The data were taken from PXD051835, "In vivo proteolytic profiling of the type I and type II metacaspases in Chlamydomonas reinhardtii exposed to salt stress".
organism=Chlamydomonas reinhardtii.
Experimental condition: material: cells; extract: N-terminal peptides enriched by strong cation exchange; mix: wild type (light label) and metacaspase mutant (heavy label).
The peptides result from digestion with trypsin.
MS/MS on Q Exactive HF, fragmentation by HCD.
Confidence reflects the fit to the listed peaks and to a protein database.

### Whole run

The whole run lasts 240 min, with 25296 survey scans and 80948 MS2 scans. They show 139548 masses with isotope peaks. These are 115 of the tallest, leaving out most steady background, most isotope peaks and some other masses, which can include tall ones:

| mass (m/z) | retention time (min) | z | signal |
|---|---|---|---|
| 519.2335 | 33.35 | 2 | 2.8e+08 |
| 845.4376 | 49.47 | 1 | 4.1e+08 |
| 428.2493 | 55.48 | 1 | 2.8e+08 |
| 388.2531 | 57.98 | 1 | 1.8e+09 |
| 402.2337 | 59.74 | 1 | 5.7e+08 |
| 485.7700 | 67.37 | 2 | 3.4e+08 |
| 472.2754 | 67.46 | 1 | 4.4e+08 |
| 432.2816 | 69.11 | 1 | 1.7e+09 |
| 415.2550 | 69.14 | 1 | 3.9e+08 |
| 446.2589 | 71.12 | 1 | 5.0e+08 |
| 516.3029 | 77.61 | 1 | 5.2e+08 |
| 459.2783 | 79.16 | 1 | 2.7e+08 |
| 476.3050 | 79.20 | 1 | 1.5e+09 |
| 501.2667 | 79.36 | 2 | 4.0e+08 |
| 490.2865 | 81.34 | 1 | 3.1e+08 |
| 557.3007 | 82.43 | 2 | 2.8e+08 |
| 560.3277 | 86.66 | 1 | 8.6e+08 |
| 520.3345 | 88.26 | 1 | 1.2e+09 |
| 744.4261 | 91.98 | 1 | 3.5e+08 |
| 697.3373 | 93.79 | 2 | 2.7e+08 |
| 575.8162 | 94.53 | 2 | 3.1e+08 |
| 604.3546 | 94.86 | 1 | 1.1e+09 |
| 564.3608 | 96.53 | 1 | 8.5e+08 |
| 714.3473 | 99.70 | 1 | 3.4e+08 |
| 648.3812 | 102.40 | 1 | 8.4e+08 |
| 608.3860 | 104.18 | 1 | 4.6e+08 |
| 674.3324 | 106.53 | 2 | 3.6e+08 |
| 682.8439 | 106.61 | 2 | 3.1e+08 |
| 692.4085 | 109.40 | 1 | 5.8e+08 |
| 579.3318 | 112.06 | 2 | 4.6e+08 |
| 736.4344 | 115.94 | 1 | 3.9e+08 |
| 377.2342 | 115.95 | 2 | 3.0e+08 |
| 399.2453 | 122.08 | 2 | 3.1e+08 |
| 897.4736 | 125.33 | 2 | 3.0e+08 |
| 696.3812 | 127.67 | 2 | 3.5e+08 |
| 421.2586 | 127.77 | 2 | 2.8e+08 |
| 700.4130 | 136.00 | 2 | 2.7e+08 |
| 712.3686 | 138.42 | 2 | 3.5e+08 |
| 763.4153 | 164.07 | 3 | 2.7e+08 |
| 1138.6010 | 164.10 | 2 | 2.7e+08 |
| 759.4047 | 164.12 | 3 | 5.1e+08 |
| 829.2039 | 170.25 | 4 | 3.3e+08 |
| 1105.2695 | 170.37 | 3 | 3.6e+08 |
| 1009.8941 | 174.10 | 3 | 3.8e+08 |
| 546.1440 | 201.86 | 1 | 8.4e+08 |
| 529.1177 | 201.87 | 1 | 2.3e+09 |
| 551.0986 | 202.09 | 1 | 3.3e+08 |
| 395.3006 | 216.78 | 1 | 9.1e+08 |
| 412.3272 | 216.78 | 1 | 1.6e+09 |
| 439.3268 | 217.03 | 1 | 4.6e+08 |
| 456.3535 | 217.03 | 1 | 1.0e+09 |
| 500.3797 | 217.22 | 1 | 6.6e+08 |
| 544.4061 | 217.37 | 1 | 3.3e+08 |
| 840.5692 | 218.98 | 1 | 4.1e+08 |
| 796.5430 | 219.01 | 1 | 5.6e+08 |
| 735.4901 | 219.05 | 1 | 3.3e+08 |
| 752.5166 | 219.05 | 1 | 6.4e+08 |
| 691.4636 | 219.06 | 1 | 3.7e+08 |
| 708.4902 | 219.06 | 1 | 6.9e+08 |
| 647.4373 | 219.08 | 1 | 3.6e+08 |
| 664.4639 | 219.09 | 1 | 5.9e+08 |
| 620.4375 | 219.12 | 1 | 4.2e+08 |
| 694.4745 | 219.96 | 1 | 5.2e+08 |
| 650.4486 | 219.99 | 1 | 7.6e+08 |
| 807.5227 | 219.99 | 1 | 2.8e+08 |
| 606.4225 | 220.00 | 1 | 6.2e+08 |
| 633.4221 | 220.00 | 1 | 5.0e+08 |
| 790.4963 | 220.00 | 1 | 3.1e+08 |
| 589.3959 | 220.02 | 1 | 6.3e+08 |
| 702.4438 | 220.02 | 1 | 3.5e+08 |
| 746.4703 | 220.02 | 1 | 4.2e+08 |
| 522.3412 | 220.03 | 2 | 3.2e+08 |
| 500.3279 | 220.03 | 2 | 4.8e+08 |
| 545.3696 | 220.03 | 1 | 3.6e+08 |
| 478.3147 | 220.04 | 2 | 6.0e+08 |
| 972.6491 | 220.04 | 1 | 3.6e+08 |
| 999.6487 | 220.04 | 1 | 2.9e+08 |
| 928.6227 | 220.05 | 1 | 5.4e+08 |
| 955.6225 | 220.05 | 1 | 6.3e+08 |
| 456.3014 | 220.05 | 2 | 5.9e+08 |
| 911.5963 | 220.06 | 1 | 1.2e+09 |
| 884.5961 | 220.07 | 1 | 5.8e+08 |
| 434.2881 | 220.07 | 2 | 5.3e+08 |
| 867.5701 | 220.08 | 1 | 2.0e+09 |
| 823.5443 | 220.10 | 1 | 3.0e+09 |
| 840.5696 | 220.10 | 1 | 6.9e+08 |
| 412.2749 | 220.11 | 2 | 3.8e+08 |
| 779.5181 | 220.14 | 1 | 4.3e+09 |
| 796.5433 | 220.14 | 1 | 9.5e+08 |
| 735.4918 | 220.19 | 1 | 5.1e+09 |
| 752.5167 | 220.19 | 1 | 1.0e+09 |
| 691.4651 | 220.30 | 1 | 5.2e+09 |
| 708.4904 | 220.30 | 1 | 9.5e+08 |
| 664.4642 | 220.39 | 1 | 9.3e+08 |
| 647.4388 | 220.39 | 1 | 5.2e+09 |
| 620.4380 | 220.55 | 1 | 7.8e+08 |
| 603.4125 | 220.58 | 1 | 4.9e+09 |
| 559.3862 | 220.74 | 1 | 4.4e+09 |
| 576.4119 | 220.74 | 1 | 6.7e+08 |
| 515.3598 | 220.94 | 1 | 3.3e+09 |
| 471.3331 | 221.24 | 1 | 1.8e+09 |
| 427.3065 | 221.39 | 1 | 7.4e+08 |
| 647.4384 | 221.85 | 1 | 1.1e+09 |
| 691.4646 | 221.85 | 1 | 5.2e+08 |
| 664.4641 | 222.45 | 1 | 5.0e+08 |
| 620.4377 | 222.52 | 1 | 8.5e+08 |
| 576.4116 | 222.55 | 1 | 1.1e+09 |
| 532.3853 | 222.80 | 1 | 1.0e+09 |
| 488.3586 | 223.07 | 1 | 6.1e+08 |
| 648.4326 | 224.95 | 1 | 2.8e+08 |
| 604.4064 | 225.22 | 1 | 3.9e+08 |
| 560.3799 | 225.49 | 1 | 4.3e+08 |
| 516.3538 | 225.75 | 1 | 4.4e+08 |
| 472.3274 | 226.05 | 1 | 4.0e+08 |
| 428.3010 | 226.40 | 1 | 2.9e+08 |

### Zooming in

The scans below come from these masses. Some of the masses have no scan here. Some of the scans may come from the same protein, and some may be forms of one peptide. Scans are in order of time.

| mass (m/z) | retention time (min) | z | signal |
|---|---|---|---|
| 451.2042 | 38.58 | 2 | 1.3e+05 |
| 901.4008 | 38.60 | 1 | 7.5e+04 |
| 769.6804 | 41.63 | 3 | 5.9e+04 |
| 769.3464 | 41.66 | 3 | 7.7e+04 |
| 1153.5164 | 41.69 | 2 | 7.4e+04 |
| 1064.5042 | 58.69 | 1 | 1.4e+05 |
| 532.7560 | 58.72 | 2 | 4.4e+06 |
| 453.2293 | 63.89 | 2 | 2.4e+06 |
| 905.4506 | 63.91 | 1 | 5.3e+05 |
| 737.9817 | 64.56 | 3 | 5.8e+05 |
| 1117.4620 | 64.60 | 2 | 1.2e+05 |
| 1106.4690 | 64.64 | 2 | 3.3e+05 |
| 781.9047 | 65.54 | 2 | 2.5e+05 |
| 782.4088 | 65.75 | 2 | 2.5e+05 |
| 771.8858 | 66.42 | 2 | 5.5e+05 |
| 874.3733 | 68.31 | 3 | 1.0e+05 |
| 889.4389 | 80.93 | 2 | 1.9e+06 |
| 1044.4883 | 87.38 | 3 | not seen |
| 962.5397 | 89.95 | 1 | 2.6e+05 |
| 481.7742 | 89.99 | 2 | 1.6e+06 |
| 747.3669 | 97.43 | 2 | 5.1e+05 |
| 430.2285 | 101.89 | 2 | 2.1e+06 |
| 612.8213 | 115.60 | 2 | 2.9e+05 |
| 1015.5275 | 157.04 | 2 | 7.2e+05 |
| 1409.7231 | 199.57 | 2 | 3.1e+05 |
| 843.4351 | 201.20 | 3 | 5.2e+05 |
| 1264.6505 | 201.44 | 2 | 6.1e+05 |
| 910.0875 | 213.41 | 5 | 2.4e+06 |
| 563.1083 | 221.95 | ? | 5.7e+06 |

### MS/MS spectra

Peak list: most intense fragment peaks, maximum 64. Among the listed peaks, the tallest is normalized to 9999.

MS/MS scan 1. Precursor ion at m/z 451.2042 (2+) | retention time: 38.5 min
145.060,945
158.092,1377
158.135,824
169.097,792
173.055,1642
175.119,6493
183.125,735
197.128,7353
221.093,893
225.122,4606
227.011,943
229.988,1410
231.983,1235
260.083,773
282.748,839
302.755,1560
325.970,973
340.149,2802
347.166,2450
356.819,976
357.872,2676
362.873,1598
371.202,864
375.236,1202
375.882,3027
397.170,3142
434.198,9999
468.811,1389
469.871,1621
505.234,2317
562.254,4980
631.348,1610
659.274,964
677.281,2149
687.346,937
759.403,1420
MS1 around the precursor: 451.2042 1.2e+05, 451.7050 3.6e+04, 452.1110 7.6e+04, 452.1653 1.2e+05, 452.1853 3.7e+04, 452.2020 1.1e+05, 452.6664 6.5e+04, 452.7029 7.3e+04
Ranked matches:
* (-17.03)-QLDGASGDR: 99%
From: Uncharacterized protein (CHLRE_17g720450v5, A0A2K3CQA7)
Labelled peaks: 145.060 int SG; 158.092 y1-NH3; 173.055 int DG; 175.119 y1; 197.128 a2; 225.122 b2; 340.149 b3; 347.166 y3; 397.170 b4; 434.198 y4; 505.234 y5; 562.254 y6; 659.274 y7-H2O; 677.281 y7

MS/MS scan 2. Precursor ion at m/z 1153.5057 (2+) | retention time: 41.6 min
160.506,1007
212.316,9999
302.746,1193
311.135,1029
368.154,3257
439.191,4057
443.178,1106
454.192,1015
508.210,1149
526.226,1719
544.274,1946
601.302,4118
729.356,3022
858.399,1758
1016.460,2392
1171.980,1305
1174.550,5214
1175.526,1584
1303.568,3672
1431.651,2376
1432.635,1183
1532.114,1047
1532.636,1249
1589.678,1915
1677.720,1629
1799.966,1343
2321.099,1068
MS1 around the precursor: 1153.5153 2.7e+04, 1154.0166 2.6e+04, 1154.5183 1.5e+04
Ranked matches:
* QQAGASSSGTGAEGTGTEGAGPGSGAR: 90%
From: C3H1-type domain-containing protein (CHLRE_12g499451v5, A0A2K3D3D5)
Labelled peaks: 311.135 b3-NH3; 368.154 b4-NH3; 439.191 b5-NH3; 526.226 b6-NH3; 544.274 y6; 601.302 y7; 729.356 y9; 858.399 y10; 1016.460 y12; 1174.550 y14; 1303.568 y15; 1431.651 y17; 1589.678 y19

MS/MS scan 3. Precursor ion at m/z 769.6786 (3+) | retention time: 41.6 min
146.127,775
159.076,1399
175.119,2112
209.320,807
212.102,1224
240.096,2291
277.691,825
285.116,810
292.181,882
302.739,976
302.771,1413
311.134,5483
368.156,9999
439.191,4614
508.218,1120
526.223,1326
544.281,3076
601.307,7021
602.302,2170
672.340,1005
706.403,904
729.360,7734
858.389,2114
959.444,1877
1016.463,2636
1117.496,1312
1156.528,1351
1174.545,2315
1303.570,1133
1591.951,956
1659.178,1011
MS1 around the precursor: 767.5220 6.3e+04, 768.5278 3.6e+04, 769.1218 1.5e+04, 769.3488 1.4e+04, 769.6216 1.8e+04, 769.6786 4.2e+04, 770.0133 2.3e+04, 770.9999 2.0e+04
Ranked matches:
* QQAGASSSGTGAEGTGTEGAGPGSGAR with an M+1 precursor: 75%
* Q(+0.98)QAGASSSGTGAEGTGTEGAGPGSGAR: 15%
From: C3H1-type domain-containing protein (CHLRE_12g499451v5, A0A2K3D3D5)
Labelled peaks for the first candidate: 159.076 int AS; 175.119 y1; 212.102 int GPG; 240.096 b2-NH3; 311.134 b3-NH3; 368.156 b4-NH3; 439.191 b5-NH3; 526.223 b6-NH3; 544.281 y6; 601.307 y7; 672.340 y8; 729.360 y9; 959.444 y11; 1016.463 y12; 1156.528 y14-H2O; 1174.545 y14; 1303.570 y15

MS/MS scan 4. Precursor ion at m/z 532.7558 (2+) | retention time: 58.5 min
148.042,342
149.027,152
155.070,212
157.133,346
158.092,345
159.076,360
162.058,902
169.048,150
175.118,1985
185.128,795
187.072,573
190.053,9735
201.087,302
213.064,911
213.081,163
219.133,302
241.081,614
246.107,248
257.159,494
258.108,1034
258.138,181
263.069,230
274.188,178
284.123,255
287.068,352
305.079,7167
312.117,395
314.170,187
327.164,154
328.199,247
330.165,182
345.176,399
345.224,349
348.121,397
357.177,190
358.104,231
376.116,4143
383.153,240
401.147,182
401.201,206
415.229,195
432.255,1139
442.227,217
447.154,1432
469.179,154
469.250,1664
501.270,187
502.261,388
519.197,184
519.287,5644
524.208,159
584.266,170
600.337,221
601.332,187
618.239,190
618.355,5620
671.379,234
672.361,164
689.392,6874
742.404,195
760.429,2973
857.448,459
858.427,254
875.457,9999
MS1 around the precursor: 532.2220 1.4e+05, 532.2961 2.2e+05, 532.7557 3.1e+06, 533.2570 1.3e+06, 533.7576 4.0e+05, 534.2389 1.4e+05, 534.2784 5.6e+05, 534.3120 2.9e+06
Ranked matches:
* (+42.01)-M(+15.99)DAAVSSAVR: 99%
From: Uncharacterized protein (CHLRE_07g326100v5, A8IHS0)
Labelled peaks: 158.092 y1-NH3; 159.076 int SA; 162.058 a1; 175.118 y1; 187.072 int DA; 190.053 b1; 241.081 b2-CH4SO; 246.107 int SSA; 257.159 y2-NH3; 258.108 int DAA; 274.188 y2; 287.068 b2-H2O; 305.079 b2; 312.117 b3-CH4SO; 328.199 y3-NH3; 345.176 int AVSS; 345.224 y3; 348.121 a3; 357.177 int DAAV; 358.104 b3-H2O; 376.116 b3; 383.153 b4-CH4SO; 415.229 y4-NH3; 432.255 y4; 447.154 b4; 502.261 y5-NH3; 519.287 y5; 601.332 y6-NH3; 618.355 y6; 671.379 y7-H2O; 672.361 y7-NH3; 689.392 y7; 760.429 y8; 857.448 y9-H2O; 858.427 y9-NH3; 875.457 y9

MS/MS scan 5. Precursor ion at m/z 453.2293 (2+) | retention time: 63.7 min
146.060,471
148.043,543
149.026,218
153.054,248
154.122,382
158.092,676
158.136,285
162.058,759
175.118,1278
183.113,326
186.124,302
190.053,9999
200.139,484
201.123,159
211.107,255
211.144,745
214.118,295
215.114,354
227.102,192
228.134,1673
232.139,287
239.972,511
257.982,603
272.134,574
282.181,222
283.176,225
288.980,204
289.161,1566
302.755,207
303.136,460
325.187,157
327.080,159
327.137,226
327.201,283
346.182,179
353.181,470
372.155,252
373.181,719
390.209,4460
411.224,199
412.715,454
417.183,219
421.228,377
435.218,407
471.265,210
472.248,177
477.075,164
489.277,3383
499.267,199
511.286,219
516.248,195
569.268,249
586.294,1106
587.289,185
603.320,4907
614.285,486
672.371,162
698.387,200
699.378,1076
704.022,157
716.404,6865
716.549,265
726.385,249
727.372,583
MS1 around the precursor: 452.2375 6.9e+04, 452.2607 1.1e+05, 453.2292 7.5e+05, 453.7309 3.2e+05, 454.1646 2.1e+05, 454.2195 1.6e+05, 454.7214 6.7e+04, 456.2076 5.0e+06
Ranked matches:
* (+42.01)-M(+15.99)LNVTGGR: 99%
From: Uncharacterized protein (CHLRE_01g017650v5, A0A2K3E5X9)
Labelled peaks: 158.092 y1-NH3; 162.058 a1; 175.118 y1; 183.113 int VT-H2O; 186.124 int NV-CO; 190.053 b1; 200.139 int LN-CO; 201.123 int VT; 214.118 int NV; 215.114 y2-NH3; 228.134 int LN; 232.139 y2; 272.134 y3-NH3; 289.161 y3; 303.136 b2; 327.201 int LNV; 353.181 b3-CH4SO; 373.181 y4-NH3; 390.209 y4; 417.183 b3; 421.228 parent-CH4SO++; 471.265 y5-H2O; 472.248 y5-NH3; 489.277 y5; 516.248 b4; 586.294 y6-NH3; 603.320 y6; 698.387 y7-H2O; 699.378 y7-NH3; 716.404 y7

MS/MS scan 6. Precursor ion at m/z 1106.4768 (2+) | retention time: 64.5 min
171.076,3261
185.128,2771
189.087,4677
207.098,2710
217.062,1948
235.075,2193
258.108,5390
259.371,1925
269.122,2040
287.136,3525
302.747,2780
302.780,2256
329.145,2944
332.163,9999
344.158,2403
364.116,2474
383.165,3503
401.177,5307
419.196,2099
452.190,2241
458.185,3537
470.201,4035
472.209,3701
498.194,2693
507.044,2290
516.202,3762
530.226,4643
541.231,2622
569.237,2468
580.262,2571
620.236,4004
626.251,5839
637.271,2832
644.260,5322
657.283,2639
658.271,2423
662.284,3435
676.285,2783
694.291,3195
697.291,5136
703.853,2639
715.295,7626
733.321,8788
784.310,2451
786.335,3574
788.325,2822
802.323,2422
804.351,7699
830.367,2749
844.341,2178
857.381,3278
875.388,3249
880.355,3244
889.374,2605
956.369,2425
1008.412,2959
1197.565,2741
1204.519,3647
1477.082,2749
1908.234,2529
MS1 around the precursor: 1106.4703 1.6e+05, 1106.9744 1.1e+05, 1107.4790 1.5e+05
Ranked matches:
* AIM(+15.99)SEGGAAADDVGADAGGSGAASST: 99%
From: ShKT domain-containing protein (CHLRE_04g218500v5, A0A2K3DU29)
Labelled peaks: 185.128 b2; 189.087 y2-H2O; 207.098 y2; 217.062 int M(+15.99)S-H2O; 235.075 int M(+15.99)S; 258.108 int AAD; 287.136 int SGAA; 329.145 int AAAD; 332.163 b3; 364.116 int M(+15.99)SE; 419.196 b4; 530.226 b5-H2O; 580.262 y7; 637.271 y8; 644.260 b7-H2O; 662.284 b7; 676.285 y9-H2O; 694.291 y9; 715.295 b8-H2O; 733.321 b8; 786.335 b9-H2O; 804.351 b9; 857.381 b10-H2O; 875.388 b10; 880.355 y11; 1008.412 y13; 1204.519 b13

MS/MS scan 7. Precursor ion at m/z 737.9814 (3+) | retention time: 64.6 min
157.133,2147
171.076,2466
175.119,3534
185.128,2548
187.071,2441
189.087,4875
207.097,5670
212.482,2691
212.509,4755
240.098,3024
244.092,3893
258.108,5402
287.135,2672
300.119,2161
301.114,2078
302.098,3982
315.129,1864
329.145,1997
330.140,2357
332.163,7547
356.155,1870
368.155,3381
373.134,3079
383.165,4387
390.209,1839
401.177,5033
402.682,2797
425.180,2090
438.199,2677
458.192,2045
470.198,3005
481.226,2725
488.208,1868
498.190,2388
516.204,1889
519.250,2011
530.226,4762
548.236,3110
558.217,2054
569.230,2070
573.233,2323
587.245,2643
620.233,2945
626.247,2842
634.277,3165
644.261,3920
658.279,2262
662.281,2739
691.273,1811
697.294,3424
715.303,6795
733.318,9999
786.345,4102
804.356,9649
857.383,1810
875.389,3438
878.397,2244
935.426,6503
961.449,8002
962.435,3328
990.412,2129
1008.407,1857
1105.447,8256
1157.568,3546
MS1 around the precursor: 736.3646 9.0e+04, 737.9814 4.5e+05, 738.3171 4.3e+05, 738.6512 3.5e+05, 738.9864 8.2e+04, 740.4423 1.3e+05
Same neutral mass as scan 6, in a different charge state and at about the same time. The peaks in common include that scan's b2, b3, b7, b8, b9, b10, y2 and y13.
Ranked matches:
* AIM(+15.99)SEGGAAADDVGADAGGSGAASST: 90%
From: ShKT domain-containing protein (CHLRE_04g218500v5, A0A2K3DU29)
Labelled peaks: 157.133 a2; 185.128 b2; 189.087 y2-H2O; 207.097 y2; 244.092 int EGG; 258.108 int AAD; 287.135 int SGAA; 301.114 int DAGG; 302.098 int ADD; 315.129 int EGGA; 329.145 int AAAD; 332.163 b3; 373.134 int AADD; 530.226 b5-H2O; 548.236 b5; 587.245 b6-H2O; 644.261 b7-H2O; 662.281 b7; 715.303 b8-H2O; 733.318 b8; 786.345 b9-H2O; 804.356 b9; 857.383 b10-H2O; 875.389 b10; 990.412 b11; 1008.407 y13; 1105.447 b12

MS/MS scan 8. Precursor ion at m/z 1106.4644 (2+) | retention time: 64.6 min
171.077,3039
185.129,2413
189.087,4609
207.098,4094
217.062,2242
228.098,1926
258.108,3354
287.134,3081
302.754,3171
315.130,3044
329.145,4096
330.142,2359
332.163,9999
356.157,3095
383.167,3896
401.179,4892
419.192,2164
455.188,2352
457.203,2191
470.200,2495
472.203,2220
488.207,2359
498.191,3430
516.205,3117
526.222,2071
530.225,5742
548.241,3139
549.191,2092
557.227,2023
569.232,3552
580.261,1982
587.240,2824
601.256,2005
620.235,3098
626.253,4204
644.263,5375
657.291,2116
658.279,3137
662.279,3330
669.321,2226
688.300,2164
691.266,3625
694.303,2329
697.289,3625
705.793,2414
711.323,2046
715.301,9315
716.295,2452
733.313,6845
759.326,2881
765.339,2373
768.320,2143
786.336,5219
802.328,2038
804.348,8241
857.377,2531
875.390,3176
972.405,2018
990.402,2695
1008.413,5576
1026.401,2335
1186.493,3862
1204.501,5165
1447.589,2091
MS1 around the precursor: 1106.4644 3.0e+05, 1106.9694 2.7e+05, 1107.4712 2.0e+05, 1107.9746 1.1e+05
The same neutral mass as scan 7, in a different charge state and at about the same time. Recurring here: scan 7's b5, b7, b8, b9, b10, b11, y2 and y13.
Ranked matches:
* AIM(+15.99)SEGGAAADDVGADAGGSGAASST: 99%
From: ShKT domain-containing protein (CHLRE_04g218500v5, A0A2K3DU29)
Labelled peaks: 185.129 b2; 189.087 y2-H2O; 207.098 y2; 258.108 int AAD; 287.134 int SGAA; 315.130 int EGGA; 329.145 int AAAD; 332.163 b3; 401.179 b4-H2O; 419.192 b4; 530.225 b5-H2O; 548.241 b5; 580.261 y7; 587.240 b6-H2O; 644.263 b7-H2O; 662.279 b7; 669.321 b8-CH4SO; 694.303 y9; 715.301 b8-H2O; 733.313 b8; 765.339 y10; 786.336 b9-H2O; 804.348 b9; 857.377 b10-H2O; 875.390 b10; 972.405 b11-H2O; 990.402 b11; 1008.413 y13; 1186.493 b13-H2O; 1204.501 b13; 1447.589 b16

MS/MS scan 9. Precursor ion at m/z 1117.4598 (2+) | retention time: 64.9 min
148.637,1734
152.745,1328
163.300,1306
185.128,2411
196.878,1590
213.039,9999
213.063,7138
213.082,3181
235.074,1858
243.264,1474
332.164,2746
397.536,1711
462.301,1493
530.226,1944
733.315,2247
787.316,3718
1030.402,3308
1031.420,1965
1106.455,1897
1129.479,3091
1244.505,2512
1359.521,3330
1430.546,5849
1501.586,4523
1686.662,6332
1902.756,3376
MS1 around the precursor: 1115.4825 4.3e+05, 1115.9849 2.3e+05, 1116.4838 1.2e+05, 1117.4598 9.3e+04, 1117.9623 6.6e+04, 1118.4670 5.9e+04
Ranked matches:
* AIM(+15.99)SEGGAAADDVGADAGGSGAASST with a sodium ion in place of a proton (+21.982 Da) (unlocalised): 40%
* something else: 60%
From: ShKT domain-containing protein (CHLRE_04g218500v5, A0A2K3DU29), if the peptide is right
Labelled peaks: 185.128 b2; 235.074 int M(+15.99)S; 332.164 b3; 530.226 b5-H2O; 733.315 b8; 1030.402 y13; 1129.479 y14; 1244.505 y15; 1359.521 y16; 1430.546 y17; 1501.586 y18; 1686.662 y21; 1902.756 y23

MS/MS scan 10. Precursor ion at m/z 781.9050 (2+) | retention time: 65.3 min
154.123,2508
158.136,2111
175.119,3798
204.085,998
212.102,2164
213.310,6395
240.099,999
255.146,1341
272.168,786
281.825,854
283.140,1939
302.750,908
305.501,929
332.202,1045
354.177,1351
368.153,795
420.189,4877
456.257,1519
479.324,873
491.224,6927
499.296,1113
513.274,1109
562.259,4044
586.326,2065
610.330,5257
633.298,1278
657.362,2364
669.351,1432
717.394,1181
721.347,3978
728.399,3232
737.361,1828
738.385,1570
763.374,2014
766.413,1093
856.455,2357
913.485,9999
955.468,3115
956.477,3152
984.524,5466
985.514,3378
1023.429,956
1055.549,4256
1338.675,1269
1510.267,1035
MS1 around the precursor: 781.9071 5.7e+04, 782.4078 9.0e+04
Ranked matches:
* QPPGGAAAGGAAASGPVAR: 99%
From: Uncharacterized protein (CHLRE_14g617050v5, A0A2K3CXN7)
Labelled peaks: 175.119 y1; 212.102 int PGG; 283.140 int PGGA; 354.177 int PGGAA; 420.189 b5-NH3; 491.224 b6-NH3; 499.296 y5; 562.259 b7-NH3; 586.326 y6; 633.298 b8-NH3; 657.362 y7; 669.351 y17++; 728.399 y8; 856.455 y10; 913.485 y11; 984.524 y12; 1055.549 y13

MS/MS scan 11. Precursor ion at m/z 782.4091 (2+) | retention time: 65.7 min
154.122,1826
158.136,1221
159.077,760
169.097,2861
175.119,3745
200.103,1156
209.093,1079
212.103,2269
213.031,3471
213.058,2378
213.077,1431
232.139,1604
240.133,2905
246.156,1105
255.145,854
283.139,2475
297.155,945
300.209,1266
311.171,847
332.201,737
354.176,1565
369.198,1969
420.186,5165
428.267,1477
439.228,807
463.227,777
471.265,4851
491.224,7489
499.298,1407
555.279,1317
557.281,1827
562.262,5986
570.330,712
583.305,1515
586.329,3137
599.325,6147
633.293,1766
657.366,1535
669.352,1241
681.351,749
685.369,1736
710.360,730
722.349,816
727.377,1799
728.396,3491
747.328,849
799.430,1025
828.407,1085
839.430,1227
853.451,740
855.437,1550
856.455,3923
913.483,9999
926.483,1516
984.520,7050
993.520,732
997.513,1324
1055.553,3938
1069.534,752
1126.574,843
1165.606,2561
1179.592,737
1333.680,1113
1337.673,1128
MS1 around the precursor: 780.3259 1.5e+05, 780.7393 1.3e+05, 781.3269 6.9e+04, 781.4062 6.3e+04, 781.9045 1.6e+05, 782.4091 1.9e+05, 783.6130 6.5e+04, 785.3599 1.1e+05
Ranked matches:
* QPPGGAAAGGAAASGPVAR with an M+1 precursor: 90%
* Q(+0.98)PPGGAAAGGAAASGPVAR: 10%
From: Uncharacterized protein (CHLRE_14g617050v5, A0A2K3CXN7)
Labelled peaks for the first candidate: 159.077 int AS; 175.119 y1; 200.103 int GAA; 209.093 b2-NH3; 212.103 int PGG; 246.156 y2; 283.139 int PGGA; 354.176 int PGGAA; 420.186 b5-NH3; 491.224 b6-NH3; 499.298 y5; 555.279 y14-NH3++; 562.262 b7-NH3; 583.305 y15-H2O++; 586.329 y6; 633.293 b8-NH3; 657.366 y7; 669.352 y17++; 728.396 y8; 747.328 b10-NH3; 799.430 y9; 839.430 y10-NH3; 856.455 y10; 913.483 y11; 984.520 y12; 1055.553 y13; 1126.574 y14; 1165.606 y15-H2O; 1337.673 y17

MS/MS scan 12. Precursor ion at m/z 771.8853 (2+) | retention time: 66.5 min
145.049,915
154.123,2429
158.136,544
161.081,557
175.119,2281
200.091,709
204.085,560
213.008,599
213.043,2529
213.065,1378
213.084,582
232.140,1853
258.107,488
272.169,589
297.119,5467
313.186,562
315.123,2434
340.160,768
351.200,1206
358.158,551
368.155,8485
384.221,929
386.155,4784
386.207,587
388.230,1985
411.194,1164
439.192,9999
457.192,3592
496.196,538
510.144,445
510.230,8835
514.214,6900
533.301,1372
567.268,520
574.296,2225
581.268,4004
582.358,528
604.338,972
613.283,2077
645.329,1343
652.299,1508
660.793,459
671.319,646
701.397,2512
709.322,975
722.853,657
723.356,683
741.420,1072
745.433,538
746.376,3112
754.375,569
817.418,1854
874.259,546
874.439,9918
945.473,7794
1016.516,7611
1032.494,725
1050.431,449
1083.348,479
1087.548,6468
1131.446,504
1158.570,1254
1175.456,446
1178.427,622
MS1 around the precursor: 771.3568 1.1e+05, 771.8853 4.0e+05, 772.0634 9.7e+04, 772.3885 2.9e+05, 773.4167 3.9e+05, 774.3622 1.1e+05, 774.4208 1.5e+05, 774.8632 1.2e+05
Ranked matches:
* QGQAAAAAGATAGEGVGR: 99%
From: Uncharacterized protein (CHLRE_14g617050v5, A0A2K3CXN7)
Labelled peaks: 175.119 y1; 232.140 y2; 258.107 int AGE; 297.119 b3-NH3; 368.155 b4-NH3; 388.230 y4; 439.192 b5-NH3; 510.230 b6-NH3; 574.296 y6; 581.268 b7-NH3; 645.329 y7; 652.299 b8-NH3; 709.322 b9-NH3; 746.376 y8; 817.418 y9; 874.439 y10; 945.473 y11; 1016.516 y12; 1087.548 y13; 1158.570 y14

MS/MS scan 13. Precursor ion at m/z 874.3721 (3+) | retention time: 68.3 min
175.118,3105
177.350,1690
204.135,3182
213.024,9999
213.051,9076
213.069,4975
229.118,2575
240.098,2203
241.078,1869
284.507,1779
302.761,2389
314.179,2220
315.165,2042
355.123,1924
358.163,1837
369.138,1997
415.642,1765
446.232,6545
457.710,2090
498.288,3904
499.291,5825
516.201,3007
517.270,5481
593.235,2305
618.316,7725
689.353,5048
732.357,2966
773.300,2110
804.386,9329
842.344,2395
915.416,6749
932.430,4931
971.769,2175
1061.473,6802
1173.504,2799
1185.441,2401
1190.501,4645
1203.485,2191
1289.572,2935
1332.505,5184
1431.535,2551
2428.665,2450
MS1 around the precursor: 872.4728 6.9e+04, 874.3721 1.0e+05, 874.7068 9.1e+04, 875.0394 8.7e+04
Ranked matches:
* SGQGDAGAEEETAEVEEQDATANQGK: 90%
From: Uncharacterized protein (CHLRE_16g649600v5, A8J9J7)
Labelled peaks: 204.135 y2; 229.118 int EV; 314.179 y3-H2O; 315.165 y3-NH3; 446.232 y4; 457.710 y9-H2O++; 516.201 b6; 517.270 y5; 618.316 y6; 689.353 y7; 773.300 b9; 804.386 y8; 915.416 y9-NH3; 932.430 y9; 1061.473 y10; 1173.504 y11-NH3; 1185.441 b13-H2O; 1190.501 y11; 1203.485 b13; 1289.572 y12; 1332.505 b14

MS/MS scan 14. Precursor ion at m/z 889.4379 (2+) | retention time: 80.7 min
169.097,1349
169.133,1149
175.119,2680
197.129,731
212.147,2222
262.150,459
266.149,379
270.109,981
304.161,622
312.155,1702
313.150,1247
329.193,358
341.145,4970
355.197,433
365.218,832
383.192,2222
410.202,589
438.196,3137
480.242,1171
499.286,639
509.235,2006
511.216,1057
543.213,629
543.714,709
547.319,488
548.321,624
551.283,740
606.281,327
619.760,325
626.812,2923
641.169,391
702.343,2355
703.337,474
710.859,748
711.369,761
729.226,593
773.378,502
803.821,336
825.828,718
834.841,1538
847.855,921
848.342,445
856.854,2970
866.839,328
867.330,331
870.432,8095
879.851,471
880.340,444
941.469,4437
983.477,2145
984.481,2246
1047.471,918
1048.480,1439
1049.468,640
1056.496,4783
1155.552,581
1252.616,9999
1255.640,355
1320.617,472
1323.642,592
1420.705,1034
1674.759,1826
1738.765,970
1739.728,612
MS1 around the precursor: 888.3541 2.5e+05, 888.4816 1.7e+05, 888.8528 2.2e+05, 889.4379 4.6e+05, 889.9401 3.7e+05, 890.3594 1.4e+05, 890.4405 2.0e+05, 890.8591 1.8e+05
Ranked matches:
* QSAAPAPVDAPAPTAEER: 99%
From: RNA-binding protein NOB1 (CHLRE_01g031750v5, A0A2K3E6R8)
Labelled peaks: 169.097 int AP; 169.133 int PV-CO; 175.119 y1; 197.129 int PV; 266.149 int PAP; 270.109 b3-NH3; 304.161 y2; 312.155 int PVD; 341.145 b4-NH3; 365.218 int PAPV; 383.192 int APVD; 438.196 b5-NH3; 480.242 int PAPVD; 509.235 b6-NH3; 551.283 int PAPVDA; 626.812 y12++; 702.343 y6; 710.859 y14++; 773.378 y7; 870.432 y8; 941.469 y9; 1056.496 y10; 1252.616 y12; 1323.642 y13; 1420.705 y14

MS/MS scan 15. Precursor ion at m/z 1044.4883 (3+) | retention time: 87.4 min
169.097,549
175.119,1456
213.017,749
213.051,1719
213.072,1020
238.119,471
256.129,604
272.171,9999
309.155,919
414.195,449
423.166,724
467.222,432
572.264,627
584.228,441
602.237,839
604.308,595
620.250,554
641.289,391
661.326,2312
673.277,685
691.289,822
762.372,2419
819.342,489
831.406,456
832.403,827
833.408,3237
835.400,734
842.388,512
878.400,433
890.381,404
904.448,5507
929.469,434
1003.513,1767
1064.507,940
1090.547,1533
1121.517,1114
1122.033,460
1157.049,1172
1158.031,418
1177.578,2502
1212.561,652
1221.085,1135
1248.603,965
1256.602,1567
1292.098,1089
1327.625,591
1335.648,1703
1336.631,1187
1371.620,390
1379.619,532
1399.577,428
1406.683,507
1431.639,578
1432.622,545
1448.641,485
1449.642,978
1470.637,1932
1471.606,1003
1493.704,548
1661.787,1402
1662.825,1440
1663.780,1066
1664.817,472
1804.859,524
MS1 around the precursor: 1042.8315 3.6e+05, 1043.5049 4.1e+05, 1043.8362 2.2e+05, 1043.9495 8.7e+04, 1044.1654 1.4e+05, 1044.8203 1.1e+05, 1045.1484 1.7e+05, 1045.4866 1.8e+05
Ranked matches:
* TSDSSAAAQADTTVAAPASASASSVAATGGTAAER with a sodium ion in place of a proton (+21.982 Da) (unlocalised): 90%
From: Uncharacterized protein (CHLRE_03g189550v5, A0A2K3DY90)
Labelled peaks: 169.097 int AP; 175.119 y1; 238.119 int PAS-H2O; 256.129 int PAS; 414.195 int PASAS; 602.237 b7-H2O; 604.308 y6; 620.250 b7; 661.326 y7; 673.277 b8-H2O; 691.289 b8; 762.372 y8; 819.342 b9; 831.406 y19++; 833.408 y9; 890.381 b10; 904.448 y10; 1003.513 y11; 1090.547 y12; 1121.517 y25++; 1157.049 y26++; 1177.578 y13; 1212.561 y27-NH3++; 1221.085 y27++; 1248.603 y14; 1256.602 y28++; 1292.098 y29++; 1327.625 y30++; 1335.648 y15; 1399.577 b15; 1406.683 y16; 1470.637 b16; 1493.704 y17; 1661.787 y19

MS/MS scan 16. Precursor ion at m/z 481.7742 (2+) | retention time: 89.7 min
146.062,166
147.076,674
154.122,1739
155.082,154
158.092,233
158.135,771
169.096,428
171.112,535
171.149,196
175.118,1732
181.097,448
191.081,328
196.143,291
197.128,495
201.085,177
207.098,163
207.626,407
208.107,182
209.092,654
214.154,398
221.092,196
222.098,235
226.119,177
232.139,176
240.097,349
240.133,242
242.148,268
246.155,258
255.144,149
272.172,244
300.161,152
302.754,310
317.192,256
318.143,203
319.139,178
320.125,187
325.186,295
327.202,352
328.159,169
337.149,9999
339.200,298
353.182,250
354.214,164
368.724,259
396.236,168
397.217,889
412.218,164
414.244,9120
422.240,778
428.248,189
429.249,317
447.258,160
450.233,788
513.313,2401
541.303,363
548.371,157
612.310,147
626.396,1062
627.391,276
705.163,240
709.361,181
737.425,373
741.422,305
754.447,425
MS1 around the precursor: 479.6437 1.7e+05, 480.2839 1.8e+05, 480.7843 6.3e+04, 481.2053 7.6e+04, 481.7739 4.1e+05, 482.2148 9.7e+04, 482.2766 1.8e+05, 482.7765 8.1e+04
Ranked matches:
* (-17.03)-QPQLVPAAR: 99%
From: TsaA-like domain-containing protein (CHLRE_14g613450v5, A0A2K3CXE9)
Labelled peaks: 158.092 y1-NH3; 169.096 int PA; 175.118 y1; 181.097 a2; 191.081 b2-H2O; 197.128 int VP; 207.626 y4++; 209.092 b2; 214.154 int QL-CO; 226.119 int PQ; 240.133 int PAA; 242.148 int QL; 246.155 y2; 317.192 y3; 319.139 b3-H2O; 320.125 b3-NH3; 337.149 b3; 339.200 int PQL; 396.236 y4-H2O; 397.217 y4-NH3; 414.244 y4; 422.240 a4; 450.233 b4; 513.313 y5; 626.396 y6; 737.425 y7-NH3; 754.447 y7

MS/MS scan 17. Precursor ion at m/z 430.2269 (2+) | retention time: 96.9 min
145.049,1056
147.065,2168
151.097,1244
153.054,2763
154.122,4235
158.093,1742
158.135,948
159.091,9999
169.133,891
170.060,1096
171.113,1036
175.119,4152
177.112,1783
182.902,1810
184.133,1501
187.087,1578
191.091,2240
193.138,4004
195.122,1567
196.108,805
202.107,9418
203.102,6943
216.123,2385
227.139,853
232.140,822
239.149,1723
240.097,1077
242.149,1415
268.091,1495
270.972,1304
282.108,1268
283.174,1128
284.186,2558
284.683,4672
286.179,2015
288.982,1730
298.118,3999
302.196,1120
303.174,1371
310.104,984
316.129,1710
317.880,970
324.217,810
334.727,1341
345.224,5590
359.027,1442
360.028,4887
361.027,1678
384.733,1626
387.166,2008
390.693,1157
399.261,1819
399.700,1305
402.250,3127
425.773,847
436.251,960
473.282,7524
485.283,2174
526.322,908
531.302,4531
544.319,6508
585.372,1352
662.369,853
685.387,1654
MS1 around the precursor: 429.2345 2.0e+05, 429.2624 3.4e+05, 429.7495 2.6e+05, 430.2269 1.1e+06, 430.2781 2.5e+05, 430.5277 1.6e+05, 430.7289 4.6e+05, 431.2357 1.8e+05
Ranked matches:
* (+42.01)-SWAAVAGR: 90%
From: RNA-binding protein NOB1 (CHLRE_01g031750v5, A0A2K3E6R8)
Labelled peaks: 158.093 y1-NH3; 159.091 W immonium; 175.119 y1; 232.140 y2; 242.149 int AAV; 298.118 b2-H2O; 303.174 y3; 316.129 b2; 387.166 b3; 402.250 y4; 473.282 y5; 544.319 y6

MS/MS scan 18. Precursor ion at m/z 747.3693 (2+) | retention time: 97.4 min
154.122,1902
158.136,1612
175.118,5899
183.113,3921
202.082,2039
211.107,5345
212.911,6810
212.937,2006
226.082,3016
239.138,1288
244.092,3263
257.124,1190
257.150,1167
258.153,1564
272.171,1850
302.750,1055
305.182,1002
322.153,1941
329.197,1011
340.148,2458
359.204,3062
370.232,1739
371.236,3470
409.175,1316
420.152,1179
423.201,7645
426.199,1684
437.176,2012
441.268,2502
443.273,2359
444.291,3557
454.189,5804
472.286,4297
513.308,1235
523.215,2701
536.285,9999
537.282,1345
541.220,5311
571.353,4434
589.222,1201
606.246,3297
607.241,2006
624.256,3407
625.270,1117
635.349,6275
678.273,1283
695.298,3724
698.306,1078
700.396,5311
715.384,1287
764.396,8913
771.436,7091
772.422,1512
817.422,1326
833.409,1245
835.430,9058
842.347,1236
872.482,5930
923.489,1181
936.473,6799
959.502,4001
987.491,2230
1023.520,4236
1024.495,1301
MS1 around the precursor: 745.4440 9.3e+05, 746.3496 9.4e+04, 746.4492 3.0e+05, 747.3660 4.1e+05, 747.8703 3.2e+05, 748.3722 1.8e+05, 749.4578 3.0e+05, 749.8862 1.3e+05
Ranked matches:
* QVENSTAEVLTM(+15.99)R: 99%
From: Uncharacterized protein (CHLRE_17g720450v5, A0A2K3CQA7)
Labelled peaks: 175.118 y1; 202.082 int NS; 211.107 b2-NH3; 226.082 int EN-H2O; 244.092 int EN; 258.153 y2-CH4SO; 322.153 y2; 340.148 b3-NH3; 359.204 y3-CH4SO; 423.201 y3; 454.189 b4-NH3; 472.286 y4-CH4SO; 536.285 y4; 541.220 b5-NH3; 571.353 y5-CH4SO; 635.349 y5; 700.396 y6-CH4SO; 764.396 y6; 771.436 y7-CH4SO; 817.422 y7-H2O; 835.430 y7; 842.347 b8-NH3; 872.482 y8-CH4SO; 936.473 y8; 1023.520 y9

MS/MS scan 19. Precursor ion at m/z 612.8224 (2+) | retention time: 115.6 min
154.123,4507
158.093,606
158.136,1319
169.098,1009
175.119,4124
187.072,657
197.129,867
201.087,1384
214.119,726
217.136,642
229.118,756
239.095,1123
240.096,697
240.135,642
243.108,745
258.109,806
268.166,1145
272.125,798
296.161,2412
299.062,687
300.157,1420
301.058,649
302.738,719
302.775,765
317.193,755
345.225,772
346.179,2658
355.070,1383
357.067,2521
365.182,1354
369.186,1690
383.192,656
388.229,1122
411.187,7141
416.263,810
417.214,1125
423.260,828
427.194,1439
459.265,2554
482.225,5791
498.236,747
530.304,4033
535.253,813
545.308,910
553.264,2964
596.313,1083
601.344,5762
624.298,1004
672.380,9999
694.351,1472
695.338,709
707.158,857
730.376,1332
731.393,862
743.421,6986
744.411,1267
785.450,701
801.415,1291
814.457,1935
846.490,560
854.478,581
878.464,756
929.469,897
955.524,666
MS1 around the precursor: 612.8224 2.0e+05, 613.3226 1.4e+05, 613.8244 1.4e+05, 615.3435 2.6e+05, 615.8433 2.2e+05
Ranked matches:
* (-17.03)-QALDAAAAAAAAAR: 99%
From: Virilizer N-terminal domain-containing protein (CHLRE_10g452200v5, A0A2K3DB91)
Labelled peaks: 158.093 y1-NH3; 175.119 y1; 187.072 int DA; 214.119 int AAA; 229.118 int LD; 258.109 int DAA; 268.166 a3; 296.161 b3; 300.157 int ALD; 317.193 y3; 383.192 a4; 388.229 y4; 411.187 b4; 459.265 y5; 482.225 b5; 530.304 y6; 535.253 b6-H2O; 553.264 b6; 601.344 y7; 624.298 b7; 672.380 y8; 695.338 b8; 743.421 y9; 814.457 y10; 929.469 y11

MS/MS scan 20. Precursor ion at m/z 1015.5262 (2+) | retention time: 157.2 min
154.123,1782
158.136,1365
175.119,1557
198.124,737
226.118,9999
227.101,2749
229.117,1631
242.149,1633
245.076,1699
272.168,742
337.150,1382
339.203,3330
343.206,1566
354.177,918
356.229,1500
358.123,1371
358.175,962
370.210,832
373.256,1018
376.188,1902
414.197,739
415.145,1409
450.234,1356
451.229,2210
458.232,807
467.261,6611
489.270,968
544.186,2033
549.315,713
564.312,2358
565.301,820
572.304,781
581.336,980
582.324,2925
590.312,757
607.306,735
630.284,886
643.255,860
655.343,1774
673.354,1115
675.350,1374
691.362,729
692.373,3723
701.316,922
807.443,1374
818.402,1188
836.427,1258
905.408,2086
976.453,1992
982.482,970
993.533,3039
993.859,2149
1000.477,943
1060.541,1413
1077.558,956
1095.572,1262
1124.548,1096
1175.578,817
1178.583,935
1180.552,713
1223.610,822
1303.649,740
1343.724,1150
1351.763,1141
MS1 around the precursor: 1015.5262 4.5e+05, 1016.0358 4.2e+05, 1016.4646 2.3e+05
Ranked matches:
* EVFLTTYQLQPQPQLQP: 99%
From: Uncharacterized protein (CHLRE_05g246400v5, A0A2K3DS46)
Labelled peaks: 226.118 y2-H2O; 227.101 y2-NH3; 229.117 b2; 339.203 y3-H2O; 354.177 int QPQ; 358.175 b3-H2O; 370.210 int QLQ; 376.188 b3; 451.229 int QPQP; 467.261 y4-H2O; 489.270 b4; 564.312 int PQPQL; 565.301 y5-NH3; 572.304 b5-H2O; 582.324 y5; 590.312 b5; 673.354 b6-H2O; 691.362 b6; 692.373 int PQPQLQ; 807.443 y7; 836.427 b7-H2O; 982.482 b8; 1077.558 b9-H2O; 1095.572 b9; 1223.610 b10; 1303.649 b11-NH3

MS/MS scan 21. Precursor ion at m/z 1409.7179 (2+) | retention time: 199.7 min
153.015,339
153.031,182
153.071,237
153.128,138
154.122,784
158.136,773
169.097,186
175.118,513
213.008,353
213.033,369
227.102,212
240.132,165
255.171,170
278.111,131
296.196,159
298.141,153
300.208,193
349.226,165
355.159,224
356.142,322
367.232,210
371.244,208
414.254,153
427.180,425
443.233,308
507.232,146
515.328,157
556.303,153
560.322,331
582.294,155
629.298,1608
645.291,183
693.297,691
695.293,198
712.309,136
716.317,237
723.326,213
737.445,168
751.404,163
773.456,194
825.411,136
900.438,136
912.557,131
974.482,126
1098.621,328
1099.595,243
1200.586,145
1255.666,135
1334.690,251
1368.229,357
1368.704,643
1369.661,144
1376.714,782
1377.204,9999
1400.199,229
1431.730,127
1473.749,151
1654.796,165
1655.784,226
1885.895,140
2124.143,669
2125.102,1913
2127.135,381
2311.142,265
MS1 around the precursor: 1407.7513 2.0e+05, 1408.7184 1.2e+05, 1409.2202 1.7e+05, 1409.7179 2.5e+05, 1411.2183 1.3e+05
Ranked matches: unknown

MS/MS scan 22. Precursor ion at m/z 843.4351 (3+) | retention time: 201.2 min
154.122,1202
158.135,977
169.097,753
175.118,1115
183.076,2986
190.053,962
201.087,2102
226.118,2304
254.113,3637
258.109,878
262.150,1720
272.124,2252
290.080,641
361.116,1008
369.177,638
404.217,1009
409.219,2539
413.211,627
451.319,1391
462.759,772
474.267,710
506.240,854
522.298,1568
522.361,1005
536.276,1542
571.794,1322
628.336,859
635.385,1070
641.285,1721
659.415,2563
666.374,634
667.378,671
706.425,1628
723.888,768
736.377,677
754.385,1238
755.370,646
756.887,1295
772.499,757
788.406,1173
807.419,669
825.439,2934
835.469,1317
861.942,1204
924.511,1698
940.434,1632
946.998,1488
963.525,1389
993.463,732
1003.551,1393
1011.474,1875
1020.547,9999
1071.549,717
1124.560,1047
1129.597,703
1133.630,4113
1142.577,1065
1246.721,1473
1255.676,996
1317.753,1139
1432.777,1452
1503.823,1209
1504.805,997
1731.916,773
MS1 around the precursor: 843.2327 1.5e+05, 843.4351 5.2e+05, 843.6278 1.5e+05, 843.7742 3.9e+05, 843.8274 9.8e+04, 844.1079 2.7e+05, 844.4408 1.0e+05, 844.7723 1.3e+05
Ranked matches:
* (+42.01)-ASAPAGGTAADLADALLGQEALLFSR: 99%
From: Virilizer N-terminal domain-containing protein (CHLRE_10g452200v5, A0A2K3DB91)
Labelled peaks: 169.097 int AP; 175.118 y1; 183.076 b2-H2O; 201.087 b2; 226.118 int PAG; 254.113 b3-H2O; 258.109 int QE; 262.150 y2; 272.124 b3; 369.177 b4; 409.219 y3; 522.298 y4; 635.385 y5; 706.425 y6; 835.469 y7; 963.525 y8; 1020.547 y9; 1133.630 y10; 1246.721 y11; 1317.753 y12; 1432.777 y13; 1503.823 y14; 1731.916 y16

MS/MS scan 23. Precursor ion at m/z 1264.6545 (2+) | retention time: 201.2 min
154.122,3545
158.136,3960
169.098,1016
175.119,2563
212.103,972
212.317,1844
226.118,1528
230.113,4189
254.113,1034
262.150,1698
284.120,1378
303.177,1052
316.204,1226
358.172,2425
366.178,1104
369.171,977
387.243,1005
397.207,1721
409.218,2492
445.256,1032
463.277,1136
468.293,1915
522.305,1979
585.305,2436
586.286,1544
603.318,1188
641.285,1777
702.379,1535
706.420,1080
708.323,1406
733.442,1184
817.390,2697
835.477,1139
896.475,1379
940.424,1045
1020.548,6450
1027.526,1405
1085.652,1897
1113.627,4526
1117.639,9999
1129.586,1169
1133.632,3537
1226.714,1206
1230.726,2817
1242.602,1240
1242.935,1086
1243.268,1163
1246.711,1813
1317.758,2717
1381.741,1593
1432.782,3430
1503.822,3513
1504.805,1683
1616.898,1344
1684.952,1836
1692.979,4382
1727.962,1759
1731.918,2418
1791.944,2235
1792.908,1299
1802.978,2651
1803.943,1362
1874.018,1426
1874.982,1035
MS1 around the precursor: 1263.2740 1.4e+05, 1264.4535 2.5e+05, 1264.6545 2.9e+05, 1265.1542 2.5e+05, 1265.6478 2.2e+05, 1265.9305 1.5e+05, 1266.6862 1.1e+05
The same neutral mass as scan 22, in a different charge state and at about the same time. The peaks in common include that scan's y7, y9, y10, y11, y12, y13, y14 and y16.
Ranked matches:
* (+42.01)-ASAPAGGTAADLADALLGQEALLFSR: 99%
From: Virilizer N-terminal domain-containing protein (CHLRE_10g452200v5, A0A2K3DB91)
Labelled peaks: 175.119 y1; 212.103 int GTA-H2O; 226.118 int PAG; 230.113 int GTA; 254.113 b3-H2O; 262.150 y2; 369.171 b4; 409.218 y3; 522.305 y4; 706.420 y6; 708.323 b9-H2O; 835.477 y7; 1020.548 y9; 1133.632 y10; 1246.711 y11; 1317.758 y12; 1432.782 y13; 1503.822 y14; 1616.898 y15; 1731.918 y16; 1802.978 y17; 1874.018 y18

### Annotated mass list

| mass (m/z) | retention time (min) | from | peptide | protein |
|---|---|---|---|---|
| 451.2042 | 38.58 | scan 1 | (-17.03)-QLDGASGDR | Uncharacterized protein (A0A2K3CQA7) |
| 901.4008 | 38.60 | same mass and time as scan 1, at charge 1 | (-17.03)-QLDGASGDR | Uncharacterized protein (A0A2K3CQA7) |
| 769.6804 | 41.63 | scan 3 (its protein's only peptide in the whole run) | QQAGASSSGTGAEGTGTEGAGPGSGAR with an M+1 precursor (uncertain) | C3H1-type domain-containing protein (A0A2K3D3D5) (rests on one peptide) |
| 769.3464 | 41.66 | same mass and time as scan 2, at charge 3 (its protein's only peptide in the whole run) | QQAGASSSGTGAEGTGTEGAGPGSGAR | C3H1-type domain-containing protein (A0A2K3D3D5) (rests on one peptide) |
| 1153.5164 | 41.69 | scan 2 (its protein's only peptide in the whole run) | QQAGASSSGTGAEGTGTEGAGPGSGAR | C3H1-type domain-containing protein (A0A2K3D3D5) (rests on one peptide) |
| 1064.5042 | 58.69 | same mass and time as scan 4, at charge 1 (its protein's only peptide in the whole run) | (+42.01)-M(+15.99)DAAVSSAVR | Uncharacterized protein (A8IHS0) (rests on one peptide) |
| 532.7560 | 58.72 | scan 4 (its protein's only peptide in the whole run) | (+42.01)-M(+15.99)DAAVSSAVR | Uncharacterized protein (A8IHS0) (rests on one peptide) |
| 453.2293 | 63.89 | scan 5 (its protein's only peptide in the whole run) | (+42.01)-M(+15.99)LNVTGGR | Uncharacterized protein (A0A2K3E5X9) (rests on one peptide) |
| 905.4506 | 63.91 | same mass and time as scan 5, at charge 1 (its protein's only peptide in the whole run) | (+42.01)-M(+15.99)LNVTGGR | Uncharacterized protein (A0A2K3E5X9) (rests on one peptide) |
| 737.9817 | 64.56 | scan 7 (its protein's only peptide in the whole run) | AIM(+15.99)SEGGAAADDVGADAGGSGAASST | ShKT domain-containing protein (A0A2K3DU29) (rests on one peptide) |
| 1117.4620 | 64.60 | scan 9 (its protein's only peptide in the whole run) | AIM(+15.99)SEGGAAADDVGADAGGSGAASST plus a sodium ion in place of a proton (+21.982 Da), site not determined (only a guess) | ShKT domain-containing protein (A0A2K3DU29), if the peptide is right (rests on one peptide) |
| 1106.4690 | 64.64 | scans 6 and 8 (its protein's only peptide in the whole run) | AIM(+15.99)SEGGAAADDVGADAGGSGAASST | ShKT domain-containing protein (A0A2K3DU29) (rests on one peptide) |
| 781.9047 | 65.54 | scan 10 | QPPGGAAAGGAAASGPVAR | Uncharacterized protein (A0A2K3CXN7) |
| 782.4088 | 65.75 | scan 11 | QPPGGAAAGGAAASGPVAR with an M+1 precursor | Uncharacterized protein (A0A2K3CXN7) |
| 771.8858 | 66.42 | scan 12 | QGQAAAAAGATAGEGVGR | Uncharacterized protein (A0A2K3CXN7) |
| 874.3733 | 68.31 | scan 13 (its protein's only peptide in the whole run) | SGQGDAGAEEETAEVEEQDATANQGK | Uncharacterized protein (A8J9J7) (rests on one peptide) |
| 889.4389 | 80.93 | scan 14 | QSAAPAPVDAPAPTAEER | RNA-binding protein NOB1 (A0A2K3E6R8) |
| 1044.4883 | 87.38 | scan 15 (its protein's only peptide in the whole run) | TSDSSAAAQADTTVAAPASASASSVAATGGTAAER with a sodium ion in place of a proton (+21.982 Da) (unlocalised) | Uncharacterized protein (A0A2K3DY90) (rests on one peptide) |
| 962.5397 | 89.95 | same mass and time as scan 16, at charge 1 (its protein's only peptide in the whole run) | (-17.03)-QPQLVPAAR | TsaA-like domain-containing protein (A0A2K3CXE9) (rests on one peptide) |
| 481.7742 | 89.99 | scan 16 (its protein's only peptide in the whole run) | (-17.03)-QPQLVPAAR | TsaA-like domain-containing protein (A0A2K3CXE9) (rests on one peptide) |
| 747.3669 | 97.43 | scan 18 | QVENSTAEVLTM(+15.99)R | Uncharacterized protein (A0A2K3CQA7) |
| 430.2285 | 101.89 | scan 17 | (+42.01)-SWAAVAGR | RNA-binding protein NOB1 (A0A2K3E6R8) |
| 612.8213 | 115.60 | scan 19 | (-17.03)-QALDAAAAAAAAAR | Virilizer N-terminal domain-containing protein (A0A2K3DB91) |
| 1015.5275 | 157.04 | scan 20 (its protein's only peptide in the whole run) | EVFLTTYQLQPQPQLQP | Uncharacterized protein (A0A2K3DS46) (rests on one peptide) |
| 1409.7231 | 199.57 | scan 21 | not assigned | - |
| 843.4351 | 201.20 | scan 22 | (+42.01)-ASAPAGGTAADLADALLGQEALLFSR | Virilizer N-terminal domain-containing protein (A0A2K3DB91) |
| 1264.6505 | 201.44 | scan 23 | (+42.01)-ASAPAGGTAADLADALLGQEALLFSR | Virilizer N-terminal domain-containing protein (A0A2K3DB91) |
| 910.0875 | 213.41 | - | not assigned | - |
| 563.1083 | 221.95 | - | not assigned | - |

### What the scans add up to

- Scans 1 and 18: 2 peptides of Uncharacterized protein (CHLRE_17g720450v5, A0A2K3CQA7). These scans cover residues 367-375 and 691-703 of its 996 residues.
- Scans 10, 11 and 12: 2 peptides of Uncharacterized protein (CHLRE_14g617050v5, A0A2K3CXN7). These scans cover residues 448-465 and 1054-1072 of its 2298 residues.
- Scans 14 and 17: 2 peptides of RNA-binding protein NOB1 (CHLRE_01g031750v5, A0A2K3E6R8). These scans cover residues 2-27 of its 603 residues.
- Scans 19, 22 and 23: 2 peptides of Virilizer N-terminal domain-containing protein (CHLRE_10g452200v5, A0A2K3DB91). These scans cover residues 2-27 and 1064-1077 of its 2556 residues.